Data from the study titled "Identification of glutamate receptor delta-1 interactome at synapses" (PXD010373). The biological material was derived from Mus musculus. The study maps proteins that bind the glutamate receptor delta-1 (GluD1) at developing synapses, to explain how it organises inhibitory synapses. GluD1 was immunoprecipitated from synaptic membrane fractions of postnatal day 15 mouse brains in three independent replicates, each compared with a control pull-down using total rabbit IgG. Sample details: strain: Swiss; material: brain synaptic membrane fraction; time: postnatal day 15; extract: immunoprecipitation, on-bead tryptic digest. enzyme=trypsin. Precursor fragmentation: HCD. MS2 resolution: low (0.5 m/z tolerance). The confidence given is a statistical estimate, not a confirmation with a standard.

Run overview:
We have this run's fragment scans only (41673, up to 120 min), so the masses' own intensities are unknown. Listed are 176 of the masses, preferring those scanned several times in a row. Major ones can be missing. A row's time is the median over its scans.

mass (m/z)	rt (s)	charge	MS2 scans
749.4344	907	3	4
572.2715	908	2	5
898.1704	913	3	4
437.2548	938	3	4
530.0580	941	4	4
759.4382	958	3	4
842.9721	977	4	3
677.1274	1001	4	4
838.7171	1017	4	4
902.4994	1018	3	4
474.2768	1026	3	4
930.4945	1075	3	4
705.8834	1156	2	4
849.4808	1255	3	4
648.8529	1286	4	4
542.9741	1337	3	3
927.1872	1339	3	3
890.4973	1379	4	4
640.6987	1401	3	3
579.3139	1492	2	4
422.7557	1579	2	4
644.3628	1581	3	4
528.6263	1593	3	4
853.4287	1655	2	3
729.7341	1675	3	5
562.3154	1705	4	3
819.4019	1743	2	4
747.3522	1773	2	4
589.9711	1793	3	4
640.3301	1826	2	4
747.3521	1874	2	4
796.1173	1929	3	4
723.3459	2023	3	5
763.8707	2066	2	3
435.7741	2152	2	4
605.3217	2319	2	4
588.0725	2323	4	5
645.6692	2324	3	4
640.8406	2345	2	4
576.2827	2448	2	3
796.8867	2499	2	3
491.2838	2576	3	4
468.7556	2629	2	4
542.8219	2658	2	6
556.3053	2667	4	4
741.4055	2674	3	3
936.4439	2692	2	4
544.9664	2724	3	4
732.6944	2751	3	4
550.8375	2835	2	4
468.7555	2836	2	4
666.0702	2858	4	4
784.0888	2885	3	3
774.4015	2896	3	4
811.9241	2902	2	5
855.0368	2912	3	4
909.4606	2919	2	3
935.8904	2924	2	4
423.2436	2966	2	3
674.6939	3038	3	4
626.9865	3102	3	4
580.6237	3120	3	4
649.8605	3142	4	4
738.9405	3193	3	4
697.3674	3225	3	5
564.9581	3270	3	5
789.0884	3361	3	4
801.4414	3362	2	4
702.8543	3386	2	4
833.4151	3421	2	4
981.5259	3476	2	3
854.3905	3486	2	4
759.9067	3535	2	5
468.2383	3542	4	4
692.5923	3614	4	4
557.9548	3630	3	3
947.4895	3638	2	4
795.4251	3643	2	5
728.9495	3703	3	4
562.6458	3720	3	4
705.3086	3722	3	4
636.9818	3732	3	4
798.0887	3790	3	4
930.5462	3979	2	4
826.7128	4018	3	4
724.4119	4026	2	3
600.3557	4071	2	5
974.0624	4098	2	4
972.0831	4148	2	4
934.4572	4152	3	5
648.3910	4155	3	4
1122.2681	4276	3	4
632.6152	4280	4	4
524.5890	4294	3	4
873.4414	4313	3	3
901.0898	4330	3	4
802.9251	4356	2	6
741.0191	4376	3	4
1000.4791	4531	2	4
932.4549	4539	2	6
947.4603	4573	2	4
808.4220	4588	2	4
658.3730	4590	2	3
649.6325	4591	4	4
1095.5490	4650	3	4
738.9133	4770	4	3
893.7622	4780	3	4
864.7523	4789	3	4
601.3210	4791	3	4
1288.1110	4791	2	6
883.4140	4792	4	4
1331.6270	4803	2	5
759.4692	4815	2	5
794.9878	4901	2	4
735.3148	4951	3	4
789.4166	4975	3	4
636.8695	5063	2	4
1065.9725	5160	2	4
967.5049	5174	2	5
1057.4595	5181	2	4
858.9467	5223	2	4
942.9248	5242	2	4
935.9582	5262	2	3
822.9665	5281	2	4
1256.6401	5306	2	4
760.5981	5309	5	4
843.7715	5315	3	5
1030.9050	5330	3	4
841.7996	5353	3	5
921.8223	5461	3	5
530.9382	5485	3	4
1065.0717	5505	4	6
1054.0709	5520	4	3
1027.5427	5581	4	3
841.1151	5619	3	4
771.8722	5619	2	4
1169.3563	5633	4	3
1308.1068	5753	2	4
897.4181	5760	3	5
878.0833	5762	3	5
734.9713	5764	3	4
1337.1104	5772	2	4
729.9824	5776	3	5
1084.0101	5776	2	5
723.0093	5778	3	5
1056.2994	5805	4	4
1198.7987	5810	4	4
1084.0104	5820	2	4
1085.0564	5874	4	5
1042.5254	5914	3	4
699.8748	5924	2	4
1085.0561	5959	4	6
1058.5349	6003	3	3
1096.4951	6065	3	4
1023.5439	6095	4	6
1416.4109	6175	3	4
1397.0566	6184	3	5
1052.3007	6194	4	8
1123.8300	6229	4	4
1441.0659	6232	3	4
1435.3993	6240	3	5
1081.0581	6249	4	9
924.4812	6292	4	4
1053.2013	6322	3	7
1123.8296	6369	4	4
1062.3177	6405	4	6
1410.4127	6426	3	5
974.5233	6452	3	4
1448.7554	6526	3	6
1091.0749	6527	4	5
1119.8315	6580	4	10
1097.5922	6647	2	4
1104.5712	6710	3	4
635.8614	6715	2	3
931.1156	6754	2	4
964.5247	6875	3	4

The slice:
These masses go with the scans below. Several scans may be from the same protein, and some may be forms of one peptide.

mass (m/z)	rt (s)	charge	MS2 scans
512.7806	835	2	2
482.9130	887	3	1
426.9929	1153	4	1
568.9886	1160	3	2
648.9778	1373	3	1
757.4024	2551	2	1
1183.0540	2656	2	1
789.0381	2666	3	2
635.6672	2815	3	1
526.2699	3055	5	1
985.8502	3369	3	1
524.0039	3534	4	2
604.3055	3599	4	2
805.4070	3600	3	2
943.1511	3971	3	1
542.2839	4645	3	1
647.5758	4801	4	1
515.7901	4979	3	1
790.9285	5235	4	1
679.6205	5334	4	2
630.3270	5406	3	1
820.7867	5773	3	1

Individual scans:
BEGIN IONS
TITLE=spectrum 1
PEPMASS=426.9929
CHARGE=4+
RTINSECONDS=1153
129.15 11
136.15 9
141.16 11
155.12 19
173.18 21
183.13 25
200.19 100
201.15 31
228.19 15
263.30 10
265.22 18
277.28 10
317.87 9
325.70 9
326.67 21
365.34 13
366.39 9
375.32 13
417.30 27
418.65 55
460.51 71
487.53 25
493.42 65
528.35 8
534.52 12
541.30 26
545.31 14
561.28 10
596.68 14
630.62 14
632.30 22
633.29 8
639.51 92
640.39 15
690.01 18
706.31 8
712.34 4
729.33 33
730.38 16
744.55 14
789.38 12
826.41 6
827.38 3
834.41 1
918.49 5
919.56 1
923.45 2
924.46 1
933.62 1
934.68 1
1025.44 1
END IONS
Assignment: NIVTPRTPPPSQGKGR [99%]
Marked peaks:
200.19 a2
228.19 b2
263.30 b5^2
365.34 y7^2
417.30 y4
460.51 y13^3
493.42 y14^3
528.35 b10-H2O^2 or y5-NH3
545.31 y5
632.30 y6
633.29 y6 M+1
639.51 y12^2
690.01 y13^2
712.34 y7-NH3
729.33 y7
730.38 y7 M+1
826.41 y8
827.38 y8 M+1
923.45 y9
924.46 y9 M+1

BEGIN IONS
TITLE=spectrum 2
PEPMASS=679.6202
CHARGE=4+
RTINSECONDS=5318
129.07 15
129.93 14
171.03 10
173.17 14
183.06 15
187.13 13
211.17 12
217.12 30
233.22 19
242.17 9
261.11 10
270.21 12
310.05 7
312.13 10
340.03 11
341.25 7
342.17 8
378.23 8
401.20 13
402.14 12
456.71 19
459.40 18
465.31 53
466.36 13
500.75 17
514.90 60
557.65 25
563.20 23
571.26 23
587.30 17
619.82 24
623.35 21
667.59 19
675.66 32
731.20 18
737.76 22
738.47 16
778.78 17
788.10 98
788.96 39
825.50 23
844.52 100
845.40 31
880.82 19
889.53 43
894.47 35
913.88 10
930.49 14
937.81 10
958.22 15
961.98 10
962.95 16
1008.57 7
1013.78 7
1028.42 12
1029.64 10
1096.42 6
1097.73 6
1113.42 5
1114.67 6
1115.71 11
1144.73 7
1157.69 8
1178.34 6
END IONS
Assignment: KTAHSFEQVLTDITDAIKLDSGVVK [99%]
Marked peaks:
129.07 y1-H2O
173.17 y3^2
401.20 b7^2
465.31 b8^2
514.90 b9^2
571.26 b10^2
587.30 y6-NH3
623.35 y12^2
731.20 y20^3
788.10 y15^2
844.52 y16^2
894.47 y17^2
958.22 y18^2
1013.78 y19-H2O^2
1028.42 b9
1096.42 y20^2
1144.73 y11
1157.69 b21^2

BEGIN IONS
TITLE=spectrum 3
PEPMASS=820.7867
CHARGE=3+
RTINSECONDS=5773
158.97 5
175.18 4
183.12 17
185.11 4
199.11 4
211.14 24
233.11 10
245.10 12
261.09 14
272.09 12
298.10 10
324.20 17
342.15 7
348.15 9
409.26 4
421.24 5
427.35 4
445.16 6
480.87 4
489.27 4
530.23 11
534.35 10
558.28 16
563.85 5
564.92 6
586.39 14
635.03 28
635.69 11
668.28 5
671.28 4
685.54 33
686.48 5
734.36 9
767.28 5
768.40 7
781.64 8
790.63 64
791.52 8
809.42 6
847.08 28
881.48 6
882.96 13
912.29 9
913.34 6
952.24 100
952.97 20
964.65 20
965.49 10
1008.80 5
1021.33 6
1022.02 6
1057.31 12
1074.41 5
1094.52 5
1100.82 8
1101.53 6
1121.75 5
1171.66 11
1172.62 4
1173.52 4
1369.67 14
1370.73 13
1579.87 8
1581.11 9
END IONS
Assignment: MESPIPILPLPTPDAETEKLIR [90%]
Marked peaks:
175.18 y1
233.11 a2
261.09 b2
348.15 b3
445.16 b4
530.23 a5
558.28 b5
635.03 y17^3
685.54 y12^2
734.36 y20^3
768.40 b7
781.64 y14-H2O^2
790.63 y14^2
847.08 y15^2
881.48 b8
952.24 y17^2
1008.80 y18^2
1057.31 y19^2
1074.41 y9
1100.82 y20^2
1171.66 y10
1172.62 y10 M+1
1369.67 y12
1370.73 y12 M+1
1579.87 y14

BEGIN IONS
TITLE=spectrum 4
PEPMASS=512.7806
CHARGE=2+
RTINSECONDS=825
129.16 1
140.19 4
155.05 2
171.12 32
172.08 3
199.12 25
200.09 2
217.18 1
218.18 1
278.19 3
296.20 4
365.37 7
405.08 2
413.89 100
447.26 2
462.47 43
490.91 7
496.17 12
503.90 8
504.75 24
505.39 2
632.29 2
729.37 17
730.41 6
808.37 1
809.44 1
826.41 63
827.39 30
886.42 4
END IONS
Assignment: TPPPSQGKGR [90%]
Marked peaks:
171.12 a2
199.12 b2
278.19 b3-H2O
296.20 b3
413.89 y8^2
462.47 y9^2
503.90 precursor-H2O^2
504.75 precursor-NH3^2
729.37 y7
730.41 y7 M+1
808.37 y8-H2O
809.44 y8-NH3
826.41 y8
827.39 y8 M+1

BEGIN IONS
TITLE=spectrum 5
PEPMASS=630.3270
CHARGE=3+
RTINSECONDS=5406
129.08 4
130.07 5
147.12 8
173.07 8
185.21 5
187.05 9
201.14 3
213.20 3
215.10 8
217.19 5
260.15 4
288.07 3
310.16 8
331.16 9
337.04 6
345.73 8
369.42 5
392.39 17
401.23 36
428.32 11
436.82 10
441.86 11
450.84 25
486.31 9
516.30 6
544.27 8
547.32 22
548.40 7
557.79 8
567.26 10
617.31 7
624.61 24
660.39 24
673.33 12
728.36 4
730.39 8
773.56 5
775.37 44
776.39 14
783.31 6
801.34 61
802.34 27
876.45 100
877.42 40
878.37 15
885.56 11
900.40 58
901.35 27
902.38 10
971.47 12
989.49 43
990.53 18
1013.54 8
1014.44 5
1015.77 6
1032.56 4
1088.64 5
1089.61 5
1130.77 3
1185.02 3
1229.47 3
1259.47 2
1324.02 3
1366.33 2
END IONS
Assignment: TAHSFEQVLTDITDAIK [99%]
Marked peaks:
129.08 y1-H2O
130.07 y1-NH3
147.12 y1
173.07 b2
260.15 y2
310.16 b3
331.16 y3
337.04 b6^2
401.23 b7^2
428.32 y4-H2O
441.86 b8-H2O^2
450.84 b8^2
486.31 y9-H2O^2
516.30 a5
544.27 b5
547.32 y5
548.40 y5 M+1
557.79 b10^2
567.26 y15-H2O^3 or y15-NH3^3
624.61 precursor-H2O^3
660.39 y6
673.33 b6 or y12^2
775.37 y7
776.39 y7 M+1
783.31 b7-H2O
801.34 b7
802.34 b7 M+1
876.45 y8
877.42 y8 M+1
885.56 y16-H2O^2
900.40 b8
901.35 b8 M+1
989.49 y9
990.53 y9 M+1
1013.54 b9
1014.44 b9 M+1
1088.64 y10
1089.61 y10 M+1
1229.47 b11

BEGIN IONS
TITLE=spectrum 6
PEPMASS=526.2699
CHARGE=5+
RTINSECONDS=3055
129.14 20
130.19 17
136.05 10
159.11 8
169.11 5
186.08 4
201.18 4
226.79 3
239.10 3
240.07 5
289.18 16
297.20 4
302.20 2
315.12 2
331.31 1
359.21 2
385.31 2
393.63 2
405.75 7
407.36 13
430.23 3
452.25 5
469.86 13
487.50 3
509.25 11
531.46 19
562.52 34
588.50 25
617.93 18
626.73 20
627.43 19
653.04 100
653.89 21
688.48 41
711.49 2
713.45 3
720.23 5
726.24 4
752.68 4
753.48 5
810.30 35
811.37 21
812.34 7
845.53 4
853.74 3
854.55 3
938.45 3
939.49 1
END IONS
Assignment: GRGLSLSRFSWGAEGQKPGFGYGGR [99%]
Marked peaks:
136.05 imm Y
159.11 imm W
186.08 a2
226.79 y4^2
289.18 y3
452.25 y4
469.86 y9^2
509.25 y5
531.46 b10^2
562.52 y11^2
617.93 y12-H2O^2
626.73 y12^2
653.04 b12^2
688.48 b13^2
713.45 y7
810.30 y8
811.37 y8 M+1
845.53 b16^2
938.45 y9
939.49 y9 M+1

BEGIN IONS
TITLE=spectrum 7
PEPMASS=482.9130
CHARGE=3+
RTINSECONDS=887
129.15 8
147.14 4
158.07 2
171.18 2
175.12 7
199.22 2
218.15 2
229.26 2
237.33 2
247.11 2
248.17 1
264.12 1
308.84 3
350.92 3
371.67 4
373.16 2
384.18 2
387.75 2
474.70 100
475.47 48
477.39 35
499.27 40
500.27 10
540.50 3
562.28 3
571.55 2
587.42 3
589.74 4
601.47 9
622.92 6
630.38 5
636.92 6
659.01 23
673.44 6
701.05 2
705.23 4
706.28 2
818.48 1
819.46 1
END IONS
Assignment: LGGRDSRSGSPMAR [99%]
Marked peaks:
158.07 y1-NH3
175.12 y1
371.67 b7^2
474.70 y9^2
499.27 b5
500.27 b5 M+1
601.47 b12^2 or y11-H2O^2
636.92 b13^2
705.23 y7
706.28 y7 M+1

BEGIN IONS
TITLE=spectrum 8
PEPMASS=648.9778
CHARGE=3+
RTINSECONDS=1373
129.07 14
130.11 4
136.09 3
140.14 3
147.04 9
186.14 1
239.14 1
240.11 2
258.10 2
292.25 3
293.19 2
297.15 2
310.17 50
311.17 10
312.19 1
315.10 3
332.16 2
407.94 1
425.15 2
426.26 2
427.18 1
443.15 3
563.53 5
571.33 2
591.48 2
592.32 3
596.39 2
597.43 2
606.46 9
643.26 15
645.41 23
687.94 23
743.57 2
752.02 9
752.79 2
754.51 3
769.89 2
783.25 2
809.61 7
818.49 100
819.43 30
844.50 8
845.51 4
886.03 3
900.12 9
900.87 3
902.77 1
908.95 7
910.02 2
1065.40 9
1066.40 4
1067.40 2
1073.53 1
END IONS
Assignment: GAEGQKPGFGYGGRASDYK [99%]
Marked peaks:
129.07 b2
136.09 imm Y
147.04 y1
258.10 b3
297.15 b4-H2O
310.17 y2
315.10 b4
443.15 b5
563.53 y16^3
606.46 y17^3
643.26 precursor-H2O^3
687.94 y13^2
752.02 y14^2 or b16-H2O^2
809.61 b17-H2O^2
818.49 b17^2
844.50 y16^2
900.12 b18^2 or y17-H2O^2
908.95 y17^2
1073.53 y10

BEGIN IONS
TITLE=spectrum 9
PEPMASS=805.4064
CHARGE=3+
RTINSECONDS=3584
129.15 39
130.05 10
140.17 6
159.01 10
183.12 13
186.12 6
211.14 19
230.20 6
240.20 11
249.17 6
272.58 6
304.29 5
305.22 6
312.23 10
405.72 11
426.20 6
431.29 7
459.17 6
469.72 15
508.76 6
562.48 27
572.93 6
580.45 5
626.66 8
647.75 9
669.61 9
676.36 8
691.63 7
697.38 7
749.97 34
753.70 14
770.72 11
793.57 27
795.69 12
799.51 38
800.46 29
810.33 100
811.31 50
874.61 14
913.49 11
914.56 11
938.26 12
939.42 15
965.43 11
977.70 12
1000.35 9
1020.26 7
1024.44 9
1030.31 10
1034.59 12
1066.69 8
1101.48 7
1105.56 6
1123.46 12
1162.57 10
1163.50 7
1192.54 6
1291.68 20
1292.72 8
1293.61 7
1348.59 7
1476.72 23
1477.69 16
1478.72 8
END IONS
Relative to scan 6, this peptide measures about 213.12 Da lighter. The peaks in common include scan 6's y8, y9, y9^2, y11^2 and y12^2.
Assignment: GLSLSRFSWGAEGQKPGFGYGGR [90%]
Marked peaks:
159.01 imm W
186.12 b4^2
230.20 a3
240.20 b3-H2O
405.72 y8^2
469.72 y9^2
562.48 y11^2
572.93 b11-H2O^2
626.66 y12^2
799.51 precursor-H2O^3
810.33 y8
811.31 y8 M+1
938.26 y9
1034.59 b9
1066.69 y10
1123.46 y11
1162.57 b11
1163.50 b11 M+1
1291.68 b12
1292.72 b12 M+1
1348.59 b13
1476.72 b14
1477.69 b14 M+1

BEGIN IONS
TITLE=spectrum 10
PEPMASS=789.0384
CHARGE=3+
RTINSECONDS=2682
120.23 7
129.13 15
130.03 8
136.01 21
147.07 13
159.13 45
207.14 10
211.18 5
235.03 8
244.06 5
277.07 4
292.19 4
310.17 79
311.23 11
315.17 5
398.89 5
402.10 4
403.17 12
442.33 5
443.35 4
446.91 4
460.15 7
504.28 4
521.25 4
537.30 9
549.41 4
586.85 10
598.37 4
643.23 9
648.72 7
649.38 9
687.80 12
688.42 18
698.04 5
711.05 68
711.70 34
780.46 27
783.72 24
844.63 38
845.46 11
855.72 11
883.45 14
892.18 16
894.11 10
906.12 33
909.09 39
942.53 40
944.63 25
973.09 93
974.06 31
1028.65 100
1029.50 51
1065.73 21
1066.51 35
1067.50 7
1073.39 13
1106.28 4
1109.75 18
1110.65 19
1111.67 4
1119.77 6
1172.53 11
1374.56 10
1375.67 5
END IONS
Against scan 8, the neutral mass is about 420.18 Da heavier. The peaks in common include scan 8's y1, y2, y10, y13^2, y16^2 and y17^2. Shifted by that mass, divided by the ion's charge: that scan's b2 to 549.41 (b5 here), b17^2 to 1028.65 (b20^2 here).
Assignment: FSWGAEGQKPGFGYGGRASDYK [99%]
Marked peaks:
129.13 y1-H2O
136.01 imm Y
147.07 y1
159.13 imm W
207.14 a2
211.18 b3^2
235.03 b2
310.17 y2
398.89 y7^2
403.17 b3-H2O
460.15 b4-H2O
521.25 a5
537.30 y10^2
549.41 b5
649.38 y19^3
687.80 y13^2
711.05 y20^3
844.63 y16^2
892.18 b17^2
909.09 y17^2
944.63 y18^2
973.09 y19^2
1028.65 b20^2
1073.39 y10
1109.75 y21^2
1374.56 y13
1375.67 y13 M+1

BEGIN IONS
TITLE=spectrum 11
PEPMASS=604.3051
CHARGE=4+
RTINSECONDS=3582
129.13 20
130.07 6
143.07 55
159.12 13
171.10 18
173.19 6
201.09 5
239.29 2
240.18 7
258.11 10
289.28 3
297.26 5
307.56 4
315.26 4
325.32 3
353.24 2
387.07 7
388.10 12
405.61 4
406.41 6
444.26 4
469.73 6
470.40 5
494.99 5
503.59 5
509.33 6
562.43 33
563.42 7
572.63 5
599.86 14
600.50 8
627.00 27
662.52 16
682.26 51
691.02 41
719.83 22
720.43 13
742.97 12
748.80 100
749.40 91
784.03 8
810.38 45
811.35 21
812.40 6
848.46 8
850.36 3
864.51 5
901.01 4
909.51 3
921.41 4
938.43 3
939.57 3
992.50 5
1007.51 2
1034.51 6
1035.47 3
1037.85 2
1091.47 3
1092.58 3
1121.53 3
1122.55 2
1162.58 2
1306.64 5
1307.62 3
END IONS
The same neutral mass as scan 9, at another charge and at about the same time. Shared peaks include scan 9's b9, b11, y8, y9, y9^2, y11^2 and y12^2.
Assignment: GLSLSRFSWGAEGQKPGFGYGGR [99%]
Marked peaks:
143.07 a2
159.12 imm W
171.10 b2
240.18 b3-H2O
258.11 b3
289.28 y3
353.24 b4-H2O
469.73 y9^2
509.33 y5
562.43 y11^2
599.86 precursor-H2O^4
627.00 y12^2
662.52 y13^2
682.26 y19^3
691.02 y14^2
719.83 y20^3
748.80 y21^3
784.03 y15^2
810.38 y8
811.35 y8 M+1
848.46 b8
901.01 y17^2
921.41 y9-NH3
938.43 y9
1034.51 b9
1035.47 b9 M+1
1091.47 b10
1162.58 b11
1306.64 y13-NH3
1307.62 y13-NH3 M+1

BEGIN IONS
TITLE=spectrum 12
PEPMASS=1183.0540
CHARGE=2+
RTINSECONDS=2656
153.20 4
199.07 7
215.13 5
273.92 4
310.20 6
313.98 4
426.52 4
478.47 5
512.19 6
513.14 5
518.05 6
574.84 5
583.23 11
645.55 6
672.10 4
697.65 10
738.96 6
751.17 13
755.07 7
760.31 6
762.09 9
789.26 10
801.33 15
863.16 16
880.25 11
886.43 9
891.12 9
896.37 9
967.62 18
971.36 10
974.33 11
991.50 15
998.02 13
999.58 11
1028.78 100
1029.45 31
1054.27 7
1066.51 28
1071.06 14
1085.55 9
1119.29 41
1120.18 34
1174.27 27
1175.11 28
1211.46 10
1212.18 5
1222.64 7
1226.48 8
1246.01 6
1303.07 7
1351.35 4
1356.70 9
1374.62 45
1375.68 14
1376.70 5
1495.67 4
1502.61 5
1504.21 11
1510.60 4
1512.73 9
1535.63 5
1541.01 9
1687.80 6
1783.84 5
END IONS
Same neutral mass as scan 10, in a different charge state and at about the same time. Shared peaks include that scan's b20^2, y2 and y13.
Assignment: FSWGAEGQKPGFGYGGRASDYK [90%]
Marked peaks:
310.20 y2
512.19 y4
583.23 y5
863.16 b8
974.33 b9-NH3
991.50 b9
1028.78 b20^2
1174.27 precursor-H2O^2
1356.70 y13-H2O
1374.62 y13
1375.68 y13 M+1
1495.67 b14-NH3
1502.61 y14
1512.73 b14
1687.80 y16

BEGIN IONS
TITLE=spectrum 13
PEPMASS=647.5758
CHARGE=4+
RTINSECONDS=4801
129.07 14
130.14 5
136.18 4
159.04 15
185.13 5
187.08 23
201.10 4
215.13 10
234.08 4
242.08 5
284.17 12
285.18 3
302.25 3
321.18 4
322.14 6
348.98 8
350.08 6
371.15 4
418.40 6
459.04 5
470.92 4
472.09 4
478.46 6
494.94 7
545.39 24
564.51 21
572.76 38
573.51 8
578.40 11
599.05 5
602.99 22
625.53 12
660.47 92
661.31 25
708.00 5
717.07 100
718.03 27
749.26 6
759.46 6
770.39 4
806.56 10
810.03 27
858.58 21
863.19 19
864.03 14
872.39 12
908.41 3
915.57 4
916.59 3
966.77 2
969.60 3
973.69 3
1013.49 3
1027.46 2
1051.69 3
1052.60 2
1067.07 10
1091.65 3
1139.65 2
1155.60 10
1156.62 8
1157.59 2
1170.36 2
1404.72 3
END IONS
Assignment: IKTLGEDDPWLDDTAAWIERSR [99%]
Marked peaks:
159.04 imm W
242.08 b2
418.40 y3
478.46 y12^3
494.94 y8^2
545.39 y9^2
572.76 y14^3
578.40 b10^2
602.99 y10^2
660.47 y5 or y11^2
708.00 y12-H2O^2
717.07 y12^2
810.03 y13^2
858.58 y14^2
872.39 b8
969.60 b9
973.69 y16^2
1155.60 b10
1156.62 b10 M+1

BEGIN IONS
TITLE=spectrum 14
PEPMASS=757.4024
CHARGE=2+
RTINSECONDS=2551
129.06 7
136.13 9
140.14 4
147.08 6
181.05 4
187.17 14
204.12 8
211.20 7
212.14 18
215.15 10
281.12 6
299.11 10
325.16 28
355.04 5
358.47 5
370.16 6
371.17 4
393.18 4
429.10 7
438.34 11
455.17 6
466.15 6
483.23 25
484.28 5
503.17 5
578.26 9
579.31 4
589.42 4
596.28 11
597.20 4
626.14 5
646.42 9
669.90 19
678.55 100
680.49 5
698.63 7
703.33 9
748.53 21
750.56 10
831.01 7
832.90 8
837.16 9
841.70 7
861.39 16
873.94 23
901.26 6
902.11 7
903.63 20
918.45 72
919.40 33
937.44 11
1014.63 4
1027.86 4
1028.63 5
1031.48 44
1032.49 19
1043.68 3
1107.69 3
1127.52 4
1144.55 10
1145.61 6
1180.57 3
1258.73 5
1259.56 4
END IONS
Assignment: ASPNLIGNTGANSLGK [99%]
Marked peaks:
129.06 y1-H2O
147.08 y1
204.12 y2
299.11 y3-H2O
370.16 b4
455.17 a5
466.15 b5-NH3
483.23 b5
484.28 b5 M+1
578.26 b6-H2O
589.42 y6
596.28 b6
597.20 b6 M+1
646.42 y7
678.55 y14^2
748.53 precursor-H2O^2
861.39 y9
918.45 y10
919.40 y10 M+1
1031.48 y11
1032.49 y11 M+1
1127.52 y12-NH3
1144.55 y12
1145.61 y12 M+1
1180.57 b13-NH3
1258.73 y13
1259.56 y13 M+1

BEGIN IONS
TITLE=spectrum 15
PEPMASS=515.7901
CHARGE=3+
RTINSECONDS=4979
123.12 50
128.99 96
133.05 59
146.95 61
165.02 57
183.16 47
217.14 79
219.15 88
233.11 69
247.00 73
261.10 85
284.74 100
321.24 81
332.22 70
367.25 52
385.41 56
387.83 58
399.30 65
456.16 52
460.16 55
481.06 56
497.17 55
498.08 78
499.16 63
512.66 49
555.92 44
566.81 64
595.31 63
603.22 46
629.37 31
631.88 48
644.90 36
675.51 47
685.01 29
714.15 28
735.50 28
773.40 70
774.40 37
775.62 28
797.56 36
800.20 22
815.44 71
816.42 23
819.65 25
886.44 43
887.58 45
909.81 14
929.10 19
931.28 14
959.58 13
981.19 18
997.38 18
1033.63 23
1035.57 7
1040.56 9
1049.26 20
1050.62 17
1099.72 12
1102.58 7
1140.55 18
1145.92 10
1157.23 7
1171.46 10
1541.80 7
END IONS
Assignment: unidentified

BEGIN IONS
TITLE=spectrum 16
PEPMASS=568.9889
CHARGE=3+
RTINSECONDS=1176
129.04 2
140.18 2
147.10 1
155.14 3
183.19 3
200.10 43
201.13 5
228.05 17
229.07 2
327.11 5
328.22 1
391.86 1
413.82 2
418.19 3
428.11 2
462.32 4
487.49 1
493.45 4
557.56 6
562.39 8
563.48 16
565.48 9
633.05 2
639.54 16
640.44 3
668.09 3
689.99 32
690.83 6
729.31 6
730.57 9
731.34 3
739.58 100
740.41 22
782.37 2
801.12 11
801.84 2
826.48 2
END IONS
The same neutral mass as scan 1, at another charge and at about the same time. Shared peaks include that scan's b2, y7, y8, y12^2, y13^2 and y14^3.
Assignment: NIVTPRTPPPSQGKGR [90%]
Marked peaks:
200.10 a2
228.05 b2
327.11 b3
428.11 b4
462.32 y9^2
493.45 y14^3
639.54 y12^2
689.99 y13^2
729.31 y7
730.57 y14-H2O^2
739.58 y14^2
782.37 b7
826.48 y8

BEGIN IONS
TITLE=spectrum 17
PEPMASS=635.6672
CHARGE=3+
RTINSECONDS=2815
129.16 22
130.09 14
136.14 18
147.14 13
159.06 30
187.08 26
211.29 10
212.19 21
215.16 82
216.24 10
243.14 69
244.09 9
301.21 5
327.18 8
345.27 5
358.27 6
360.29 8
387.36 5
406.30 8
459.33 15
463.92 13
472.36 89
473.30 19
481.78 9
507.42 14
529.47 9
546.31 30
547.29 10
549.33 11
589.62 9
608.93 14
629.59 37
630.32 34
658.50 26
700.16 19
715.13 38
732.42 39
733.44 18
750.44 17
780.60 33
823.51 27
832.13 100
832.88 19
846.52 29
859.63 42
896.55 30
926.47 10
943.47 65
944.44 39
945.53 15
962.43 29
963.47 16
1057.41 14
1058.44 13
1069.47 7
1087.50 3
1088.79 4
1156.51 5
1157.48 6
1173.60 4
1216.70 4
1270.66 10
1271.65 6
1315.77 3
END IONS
Assignment: LEYTKNVNPNWSVNVK [99%]
Marked peaks:
129.16 y1-H2O
136.14 imm Y
147.14 y1
159.06 imm W
215.16 a2
243.14 b2
360.29 y3
406.30 b3
459.33 y4
472.36 y8^2
481.78 b8^2
529.47 y9^2
546.31 y5
547.29 y5 M+1
629.59 precursor-H2O^3
700.16 y12^2
732.42 y6
733.44 y6 M+1
750.44 y13^2
832.13 y14^2
846.52 y7
896.55 y15^2
926.47 y8-NH3
943.47 y8
944.44 y8 M+1
962.43 b8
963.47 b8 M+1
1057.41 y9
1173.60 b10
1270.66 y11
1271.65 y11 M+1

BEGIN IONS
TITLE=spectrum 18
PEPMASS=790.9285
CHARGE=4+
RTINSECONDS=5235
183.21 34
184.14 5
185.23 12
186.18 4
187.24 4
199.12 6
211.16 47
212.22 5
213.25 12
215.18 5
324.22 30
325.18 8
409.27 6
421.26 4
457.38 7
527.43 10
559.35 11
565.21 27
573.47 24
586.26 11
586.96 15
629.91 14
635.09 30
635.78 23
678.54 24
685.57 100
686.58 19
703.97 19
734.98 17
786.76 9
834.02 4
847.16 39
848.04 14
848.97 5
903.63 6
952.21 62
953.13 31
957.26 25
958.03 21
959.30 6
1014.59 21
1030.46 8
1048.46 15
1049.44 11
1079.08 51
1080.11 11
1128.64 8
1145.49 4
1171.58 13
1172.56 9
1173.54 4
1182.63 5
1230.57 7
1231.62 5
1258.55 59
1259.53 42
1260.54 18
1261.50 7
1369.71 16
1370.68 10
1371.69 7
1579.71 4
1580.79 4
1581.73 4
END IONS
Relative to scan 3, the neutral mass is about 700.35 Da heavier. Shared peaks include that scan's y10, y12, y12^2, y14, y15^2, y17^2 and y17^3. Moved by the same mass: scan 3's b3 to 1048.46 (b9 here), b4 to 1145.49 (b10 here), b5 to 1258.55 (b11 here).
Assignment: LTQDSRMESPIPILPLPTPDAETEKLIR [90%]
Marked peaks:
215.18 b2
527.43 y14^3 or b5-H2O
565.21 y15^3
573.47 b10^2
586.26 y10^2
629.91 b11^2
635.09 y17^3
678.54 b12^2
685.57 y12^2
734.98 b13^2
786.76 precursor-H2O^4
847.16 y15^2
903.63 y16^2
952.21 y17^2
1030.46 b9-H2O
1048.46 b9
1049.44 b9 M+1
1145.49 b10
1171.58 y10
1172.56 y10 M+1
1258.55 b11
1259.53 b11 M+1
1369.71 y12
1370.68 y12 M+1
1579.71 y14
1580.79 y14 M+1

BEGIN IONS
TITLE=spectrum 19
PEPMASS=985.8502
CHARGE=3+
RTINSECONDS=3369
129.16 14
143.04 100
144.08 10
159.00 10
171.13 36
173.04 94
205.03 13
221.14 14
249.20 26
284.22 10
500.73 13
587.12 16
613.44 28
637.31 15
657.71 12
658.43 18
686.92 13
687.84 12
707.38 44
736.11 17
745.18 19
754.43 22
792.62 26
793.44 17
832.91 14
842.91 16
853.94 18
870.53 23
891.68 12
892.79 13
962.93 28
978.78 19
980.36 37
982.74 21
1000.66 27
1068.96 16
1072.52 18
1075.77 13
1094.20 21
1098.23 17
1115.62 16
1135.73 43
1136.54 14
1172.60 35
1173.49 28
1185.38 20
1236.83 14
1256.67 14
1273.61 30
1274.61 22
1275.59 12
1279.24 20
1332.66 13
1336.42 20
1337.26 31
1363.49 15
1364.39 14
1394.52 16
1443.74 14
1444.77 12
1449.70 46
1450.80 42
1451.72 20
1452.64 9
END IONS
Assignment: GIIDSTVSEQRQVVAVTGDGTNDGPALKK [99%]
Marked peaks:
129.16 y1-H2O
143.04 a2
171.13 b2
284.22 b3
613.44 y6
686.92 y14^2
707.38 b13^2
792.62 b15^2
891.68 y26^3
892.79 b17^2
978.78 b19^2
1000.66 y10
1115.62 y11
1135.73 y22^2
1172.60 y12
1173.49 y12 M+1
1185.38 y23^2
1256.67 y13-NH3
1273.61 y13
1274.61 y13 M+1
1279.24 y25^2
1332.66 b27-NH3^2 or b27-H2O^2
1443.74 y15
1444.77 y15 M+1
1449.70 y28^2

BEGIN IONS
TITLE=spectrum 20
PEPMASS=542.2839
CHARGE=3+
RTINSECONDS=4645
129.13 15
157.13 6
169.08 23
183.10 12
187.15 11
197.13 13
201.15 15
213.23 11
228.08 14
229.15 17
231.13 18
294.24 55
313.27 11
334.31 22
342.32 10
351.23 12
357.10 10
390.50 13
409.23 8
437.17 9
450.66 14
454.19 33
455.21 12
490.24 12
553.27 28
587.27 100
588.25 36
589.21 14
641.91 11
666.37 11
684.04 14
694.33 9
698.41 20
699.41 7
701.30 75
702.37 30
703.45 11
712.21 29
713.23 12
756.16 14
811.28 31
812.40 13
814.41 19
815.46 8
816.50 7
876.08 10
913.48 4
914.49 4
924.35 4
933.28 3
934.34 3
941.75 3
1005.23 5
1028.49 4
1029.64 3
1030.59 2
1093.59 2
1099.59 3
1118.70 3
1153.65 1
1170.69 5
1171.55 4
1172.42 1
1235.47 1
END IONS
Assignment: EEPVAADVINPMALR [99%]
Marked peaks:
157.13 y1-H2O
228.08 b4^2
231.13 a2
294.24 y5^2
351.23 y6^2
357.10 b7^2
437.17 b4-H2O
454.19 b9-H2O^2
490.24 y4
587.27 y5
588.25 y5 M+1
684.04 y13^2
701.30 y6
702.37 y6 M+1
712.21 b7
713.23 b7 M+1
811.28 b8
812.40 b8 M+1
814.41 y7
815.46 y7 M+1
913.48 y8
924.35 b9
1028.49 y9
1029.64 y9 M+1
1099.59 y10
1170.69 y11
1171.55 y11 M+1

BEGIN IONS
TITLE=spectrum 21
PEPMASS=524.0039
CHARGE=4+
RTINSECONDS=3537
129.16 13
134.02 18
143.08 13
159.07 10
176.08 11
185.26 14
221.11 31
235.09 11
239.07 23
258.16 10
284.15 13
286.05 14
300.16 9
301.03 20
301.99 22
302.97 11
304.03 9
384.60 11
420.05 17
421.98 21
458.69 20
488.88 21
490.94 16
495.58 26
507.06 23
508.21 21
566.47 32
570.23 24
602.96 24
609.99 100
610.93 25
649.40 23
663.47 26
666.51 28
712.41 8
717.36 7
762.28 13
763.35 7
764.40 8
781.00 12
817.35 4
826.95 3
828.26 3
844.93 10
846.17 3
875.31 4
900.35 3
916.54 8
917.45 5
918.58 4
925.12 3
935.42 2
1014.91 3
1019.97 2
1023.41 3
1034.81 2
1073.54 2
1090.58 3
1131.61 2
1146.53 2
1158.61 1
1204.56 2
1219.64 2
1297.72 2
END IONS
Assignment: AADFEDLLSSQGFNAHKDK [99%]
Marked peaks:
129.16 y1-H2O
143.08 b2
258.16 b3
458.69 y8^2
566.47 y10^2
609.99 y11^2
649.40 b6
666.51 y12^2
712.41 y6
762.28 b7
763.35 b7 M+1
844.93 y15^2
875.31 b8
916.54 y8 or b17^2
1131.61 y10

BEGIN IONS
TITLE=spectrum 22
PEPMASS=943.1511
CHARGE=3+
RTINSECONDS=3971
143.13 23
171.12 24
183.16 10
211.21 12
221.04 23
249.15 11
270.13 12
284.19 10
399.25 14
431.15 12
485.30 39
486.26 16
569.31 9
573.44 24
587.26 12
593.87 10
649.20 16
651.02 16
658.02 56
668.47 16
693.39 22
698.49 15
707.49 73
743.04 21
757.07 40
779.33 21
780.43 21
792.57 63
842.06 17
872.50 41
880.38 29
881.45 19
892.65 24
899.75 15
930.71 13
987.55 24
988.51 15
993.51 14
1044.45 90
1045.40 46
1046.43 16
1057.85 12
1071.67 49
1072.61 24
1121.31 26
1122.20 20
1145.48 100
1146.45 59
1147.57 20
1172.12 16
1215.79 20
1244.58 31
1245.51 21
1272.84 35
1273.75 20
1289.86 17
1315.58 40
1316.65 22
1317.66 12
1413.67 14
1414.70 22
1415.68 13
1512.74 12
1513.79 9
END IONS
Compared with scan 19, this peptide measures about 128.10 Da lighter. The peaks in common include scan 19's b2, b3, b13^2, b15^2 and b17^2. Moved by the same mass: that scan's y6 to 485.30 (y5 here), y10 to 872.50 (y9 here), y11 to 987.55 (y10 here), y12 to 1044.45 (y11 here), y13 to 1145.48 (y12 here).
Assignment: GIIDSTVSEQRQVVAVTGDGTNDGPALK [99%]
Marked peaks:
143.13 a2
171.12 b2
284.19 b3
399.25 b4
485.30 y5
569.31 b6-H2O
573.44 y12^2
587.26 b6
593.87 b11^2
658.02 b12^2 or y14^2
707.49 b13^2
757.07 b14^2
792.57 b15^2
842.06 b16^2
872.50 y9
892.65 b17^2
899.75 y18^2
987.55 y10
988.51 y10 M+1
1044.45 y11
1045.40 y11 M+1
1057.85 b21^2
1071.67 y21^2
1121.31 y22^2
1145.48 y12
1146.45 y12 M+1
1244.58 y13
1245.51 y13 M+1
1272.84 y25^2
1315.58 y14
1316.65 y14 M+1
1413.67 b13
1414.70 y15
1415.68 y15 M+1
1512.74 b14

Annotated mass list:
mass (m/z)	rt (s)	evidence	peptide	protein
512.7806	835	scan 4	TPPPSQGKGR	Mbp
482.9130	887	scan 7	LGGRDSRSGSPMAR	Mbp (or a close relative)
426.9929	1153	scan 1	NIVTPRTPPPSQGKGR	Mbp
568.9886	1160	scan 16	NIVTPRTPPPSQGKGR	Mbp
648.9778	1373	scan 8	GAEGQKPGFGYGGRASDYK	Mbp (or a close relative)
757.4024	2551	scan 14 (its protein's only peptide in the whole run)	ASPNLIGNTGANSLGK	Mef2a (rests on one peptide)
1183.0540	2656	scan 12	FSWGAEGQKPGFGYGGRASDYK	Mbp (or a close relative)
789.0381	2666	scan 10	FSWGAEGQKPGFGYGGRASDYK	Mbp (or a close relative)
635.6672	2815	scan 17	LEYTKNVNPNWSVNVK	Dclk1
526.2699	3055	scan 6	GRGLSLSRFSWGAEGQKPGFGYGGR	Mbp (or a close relative)
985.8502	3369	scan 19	GIIDSTVSEQRQVVAVTGDGTNDGPALKK	Atp2b1
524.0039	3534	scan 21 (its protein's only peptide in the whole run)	AADFEDLLSSQGFNAHKDK	Dnajc6 (rests on one peptide)
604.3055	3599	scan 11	GLSLSRFSWGAEGQKPGFGYGGR	Mbp (or a close relative)
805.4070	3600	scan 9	GLSLSRFSWGAEGQKPGFGYGGR	Mbp (or a close relative)
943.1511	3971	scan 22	GIIDSTVSEQRQVVAVTGDGTNDGPALK	Atp2b1
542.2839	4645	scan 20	EEPVAADVINPMALR	Sart1
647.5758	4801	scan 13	IKTLGEDDPWLDDTAAWIERSR	Sart1
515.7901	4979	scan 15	unknown	-
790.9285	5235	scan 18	LTQDSRMESPIPILPLPTPDAETEKLIR	Septin5
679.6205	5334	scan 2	KTAHSFEQVLTDITDAIKLDSGVVK	Dclk1
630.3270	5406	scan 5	TAHSFEQVLTDITDAIK	Dclk1
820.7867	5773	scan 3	MESPIPILPLPTPDAETEKLIR	Septin5

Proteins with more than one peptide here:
- Scans 1, 4, 6, 7, 8, 9, 10, 11, 12 and 16: 7 peptides of Isoform 4 of Myelin basic protein (Mbp, P04370-4). These scans cover residues 116-159 and 181-194 of its 195 residues. 5 of the peptides could also come from a close relative.
- Scans 2, 5 and 17: 3 peptides of Serine/threonine-protein kinase DCLK1 (Dclk1, Q9JLM8). These scans cover residues 140-155 and 208-232 of its 756 residues.
- Scans 3 and 18: 2 peptides of Septin-5 (Septin5, Q9Z2Q6). These scans cover residues 319-346 of its 369 residues.
- Scans 13 and 20: 2 peptides of U4/U6.U5 tri-snRNP-associated protein 1 (Sart1, Q9Z315). These scans cover residues 148-162 and 187-208 of its 806 residues.
- Scans 19 and 22: 2 peptides of Plasma membrane calcium-transporting ATPase 1 (Atp2b1, G5E829). These scans cover residues 779-807 of its 1220 residues.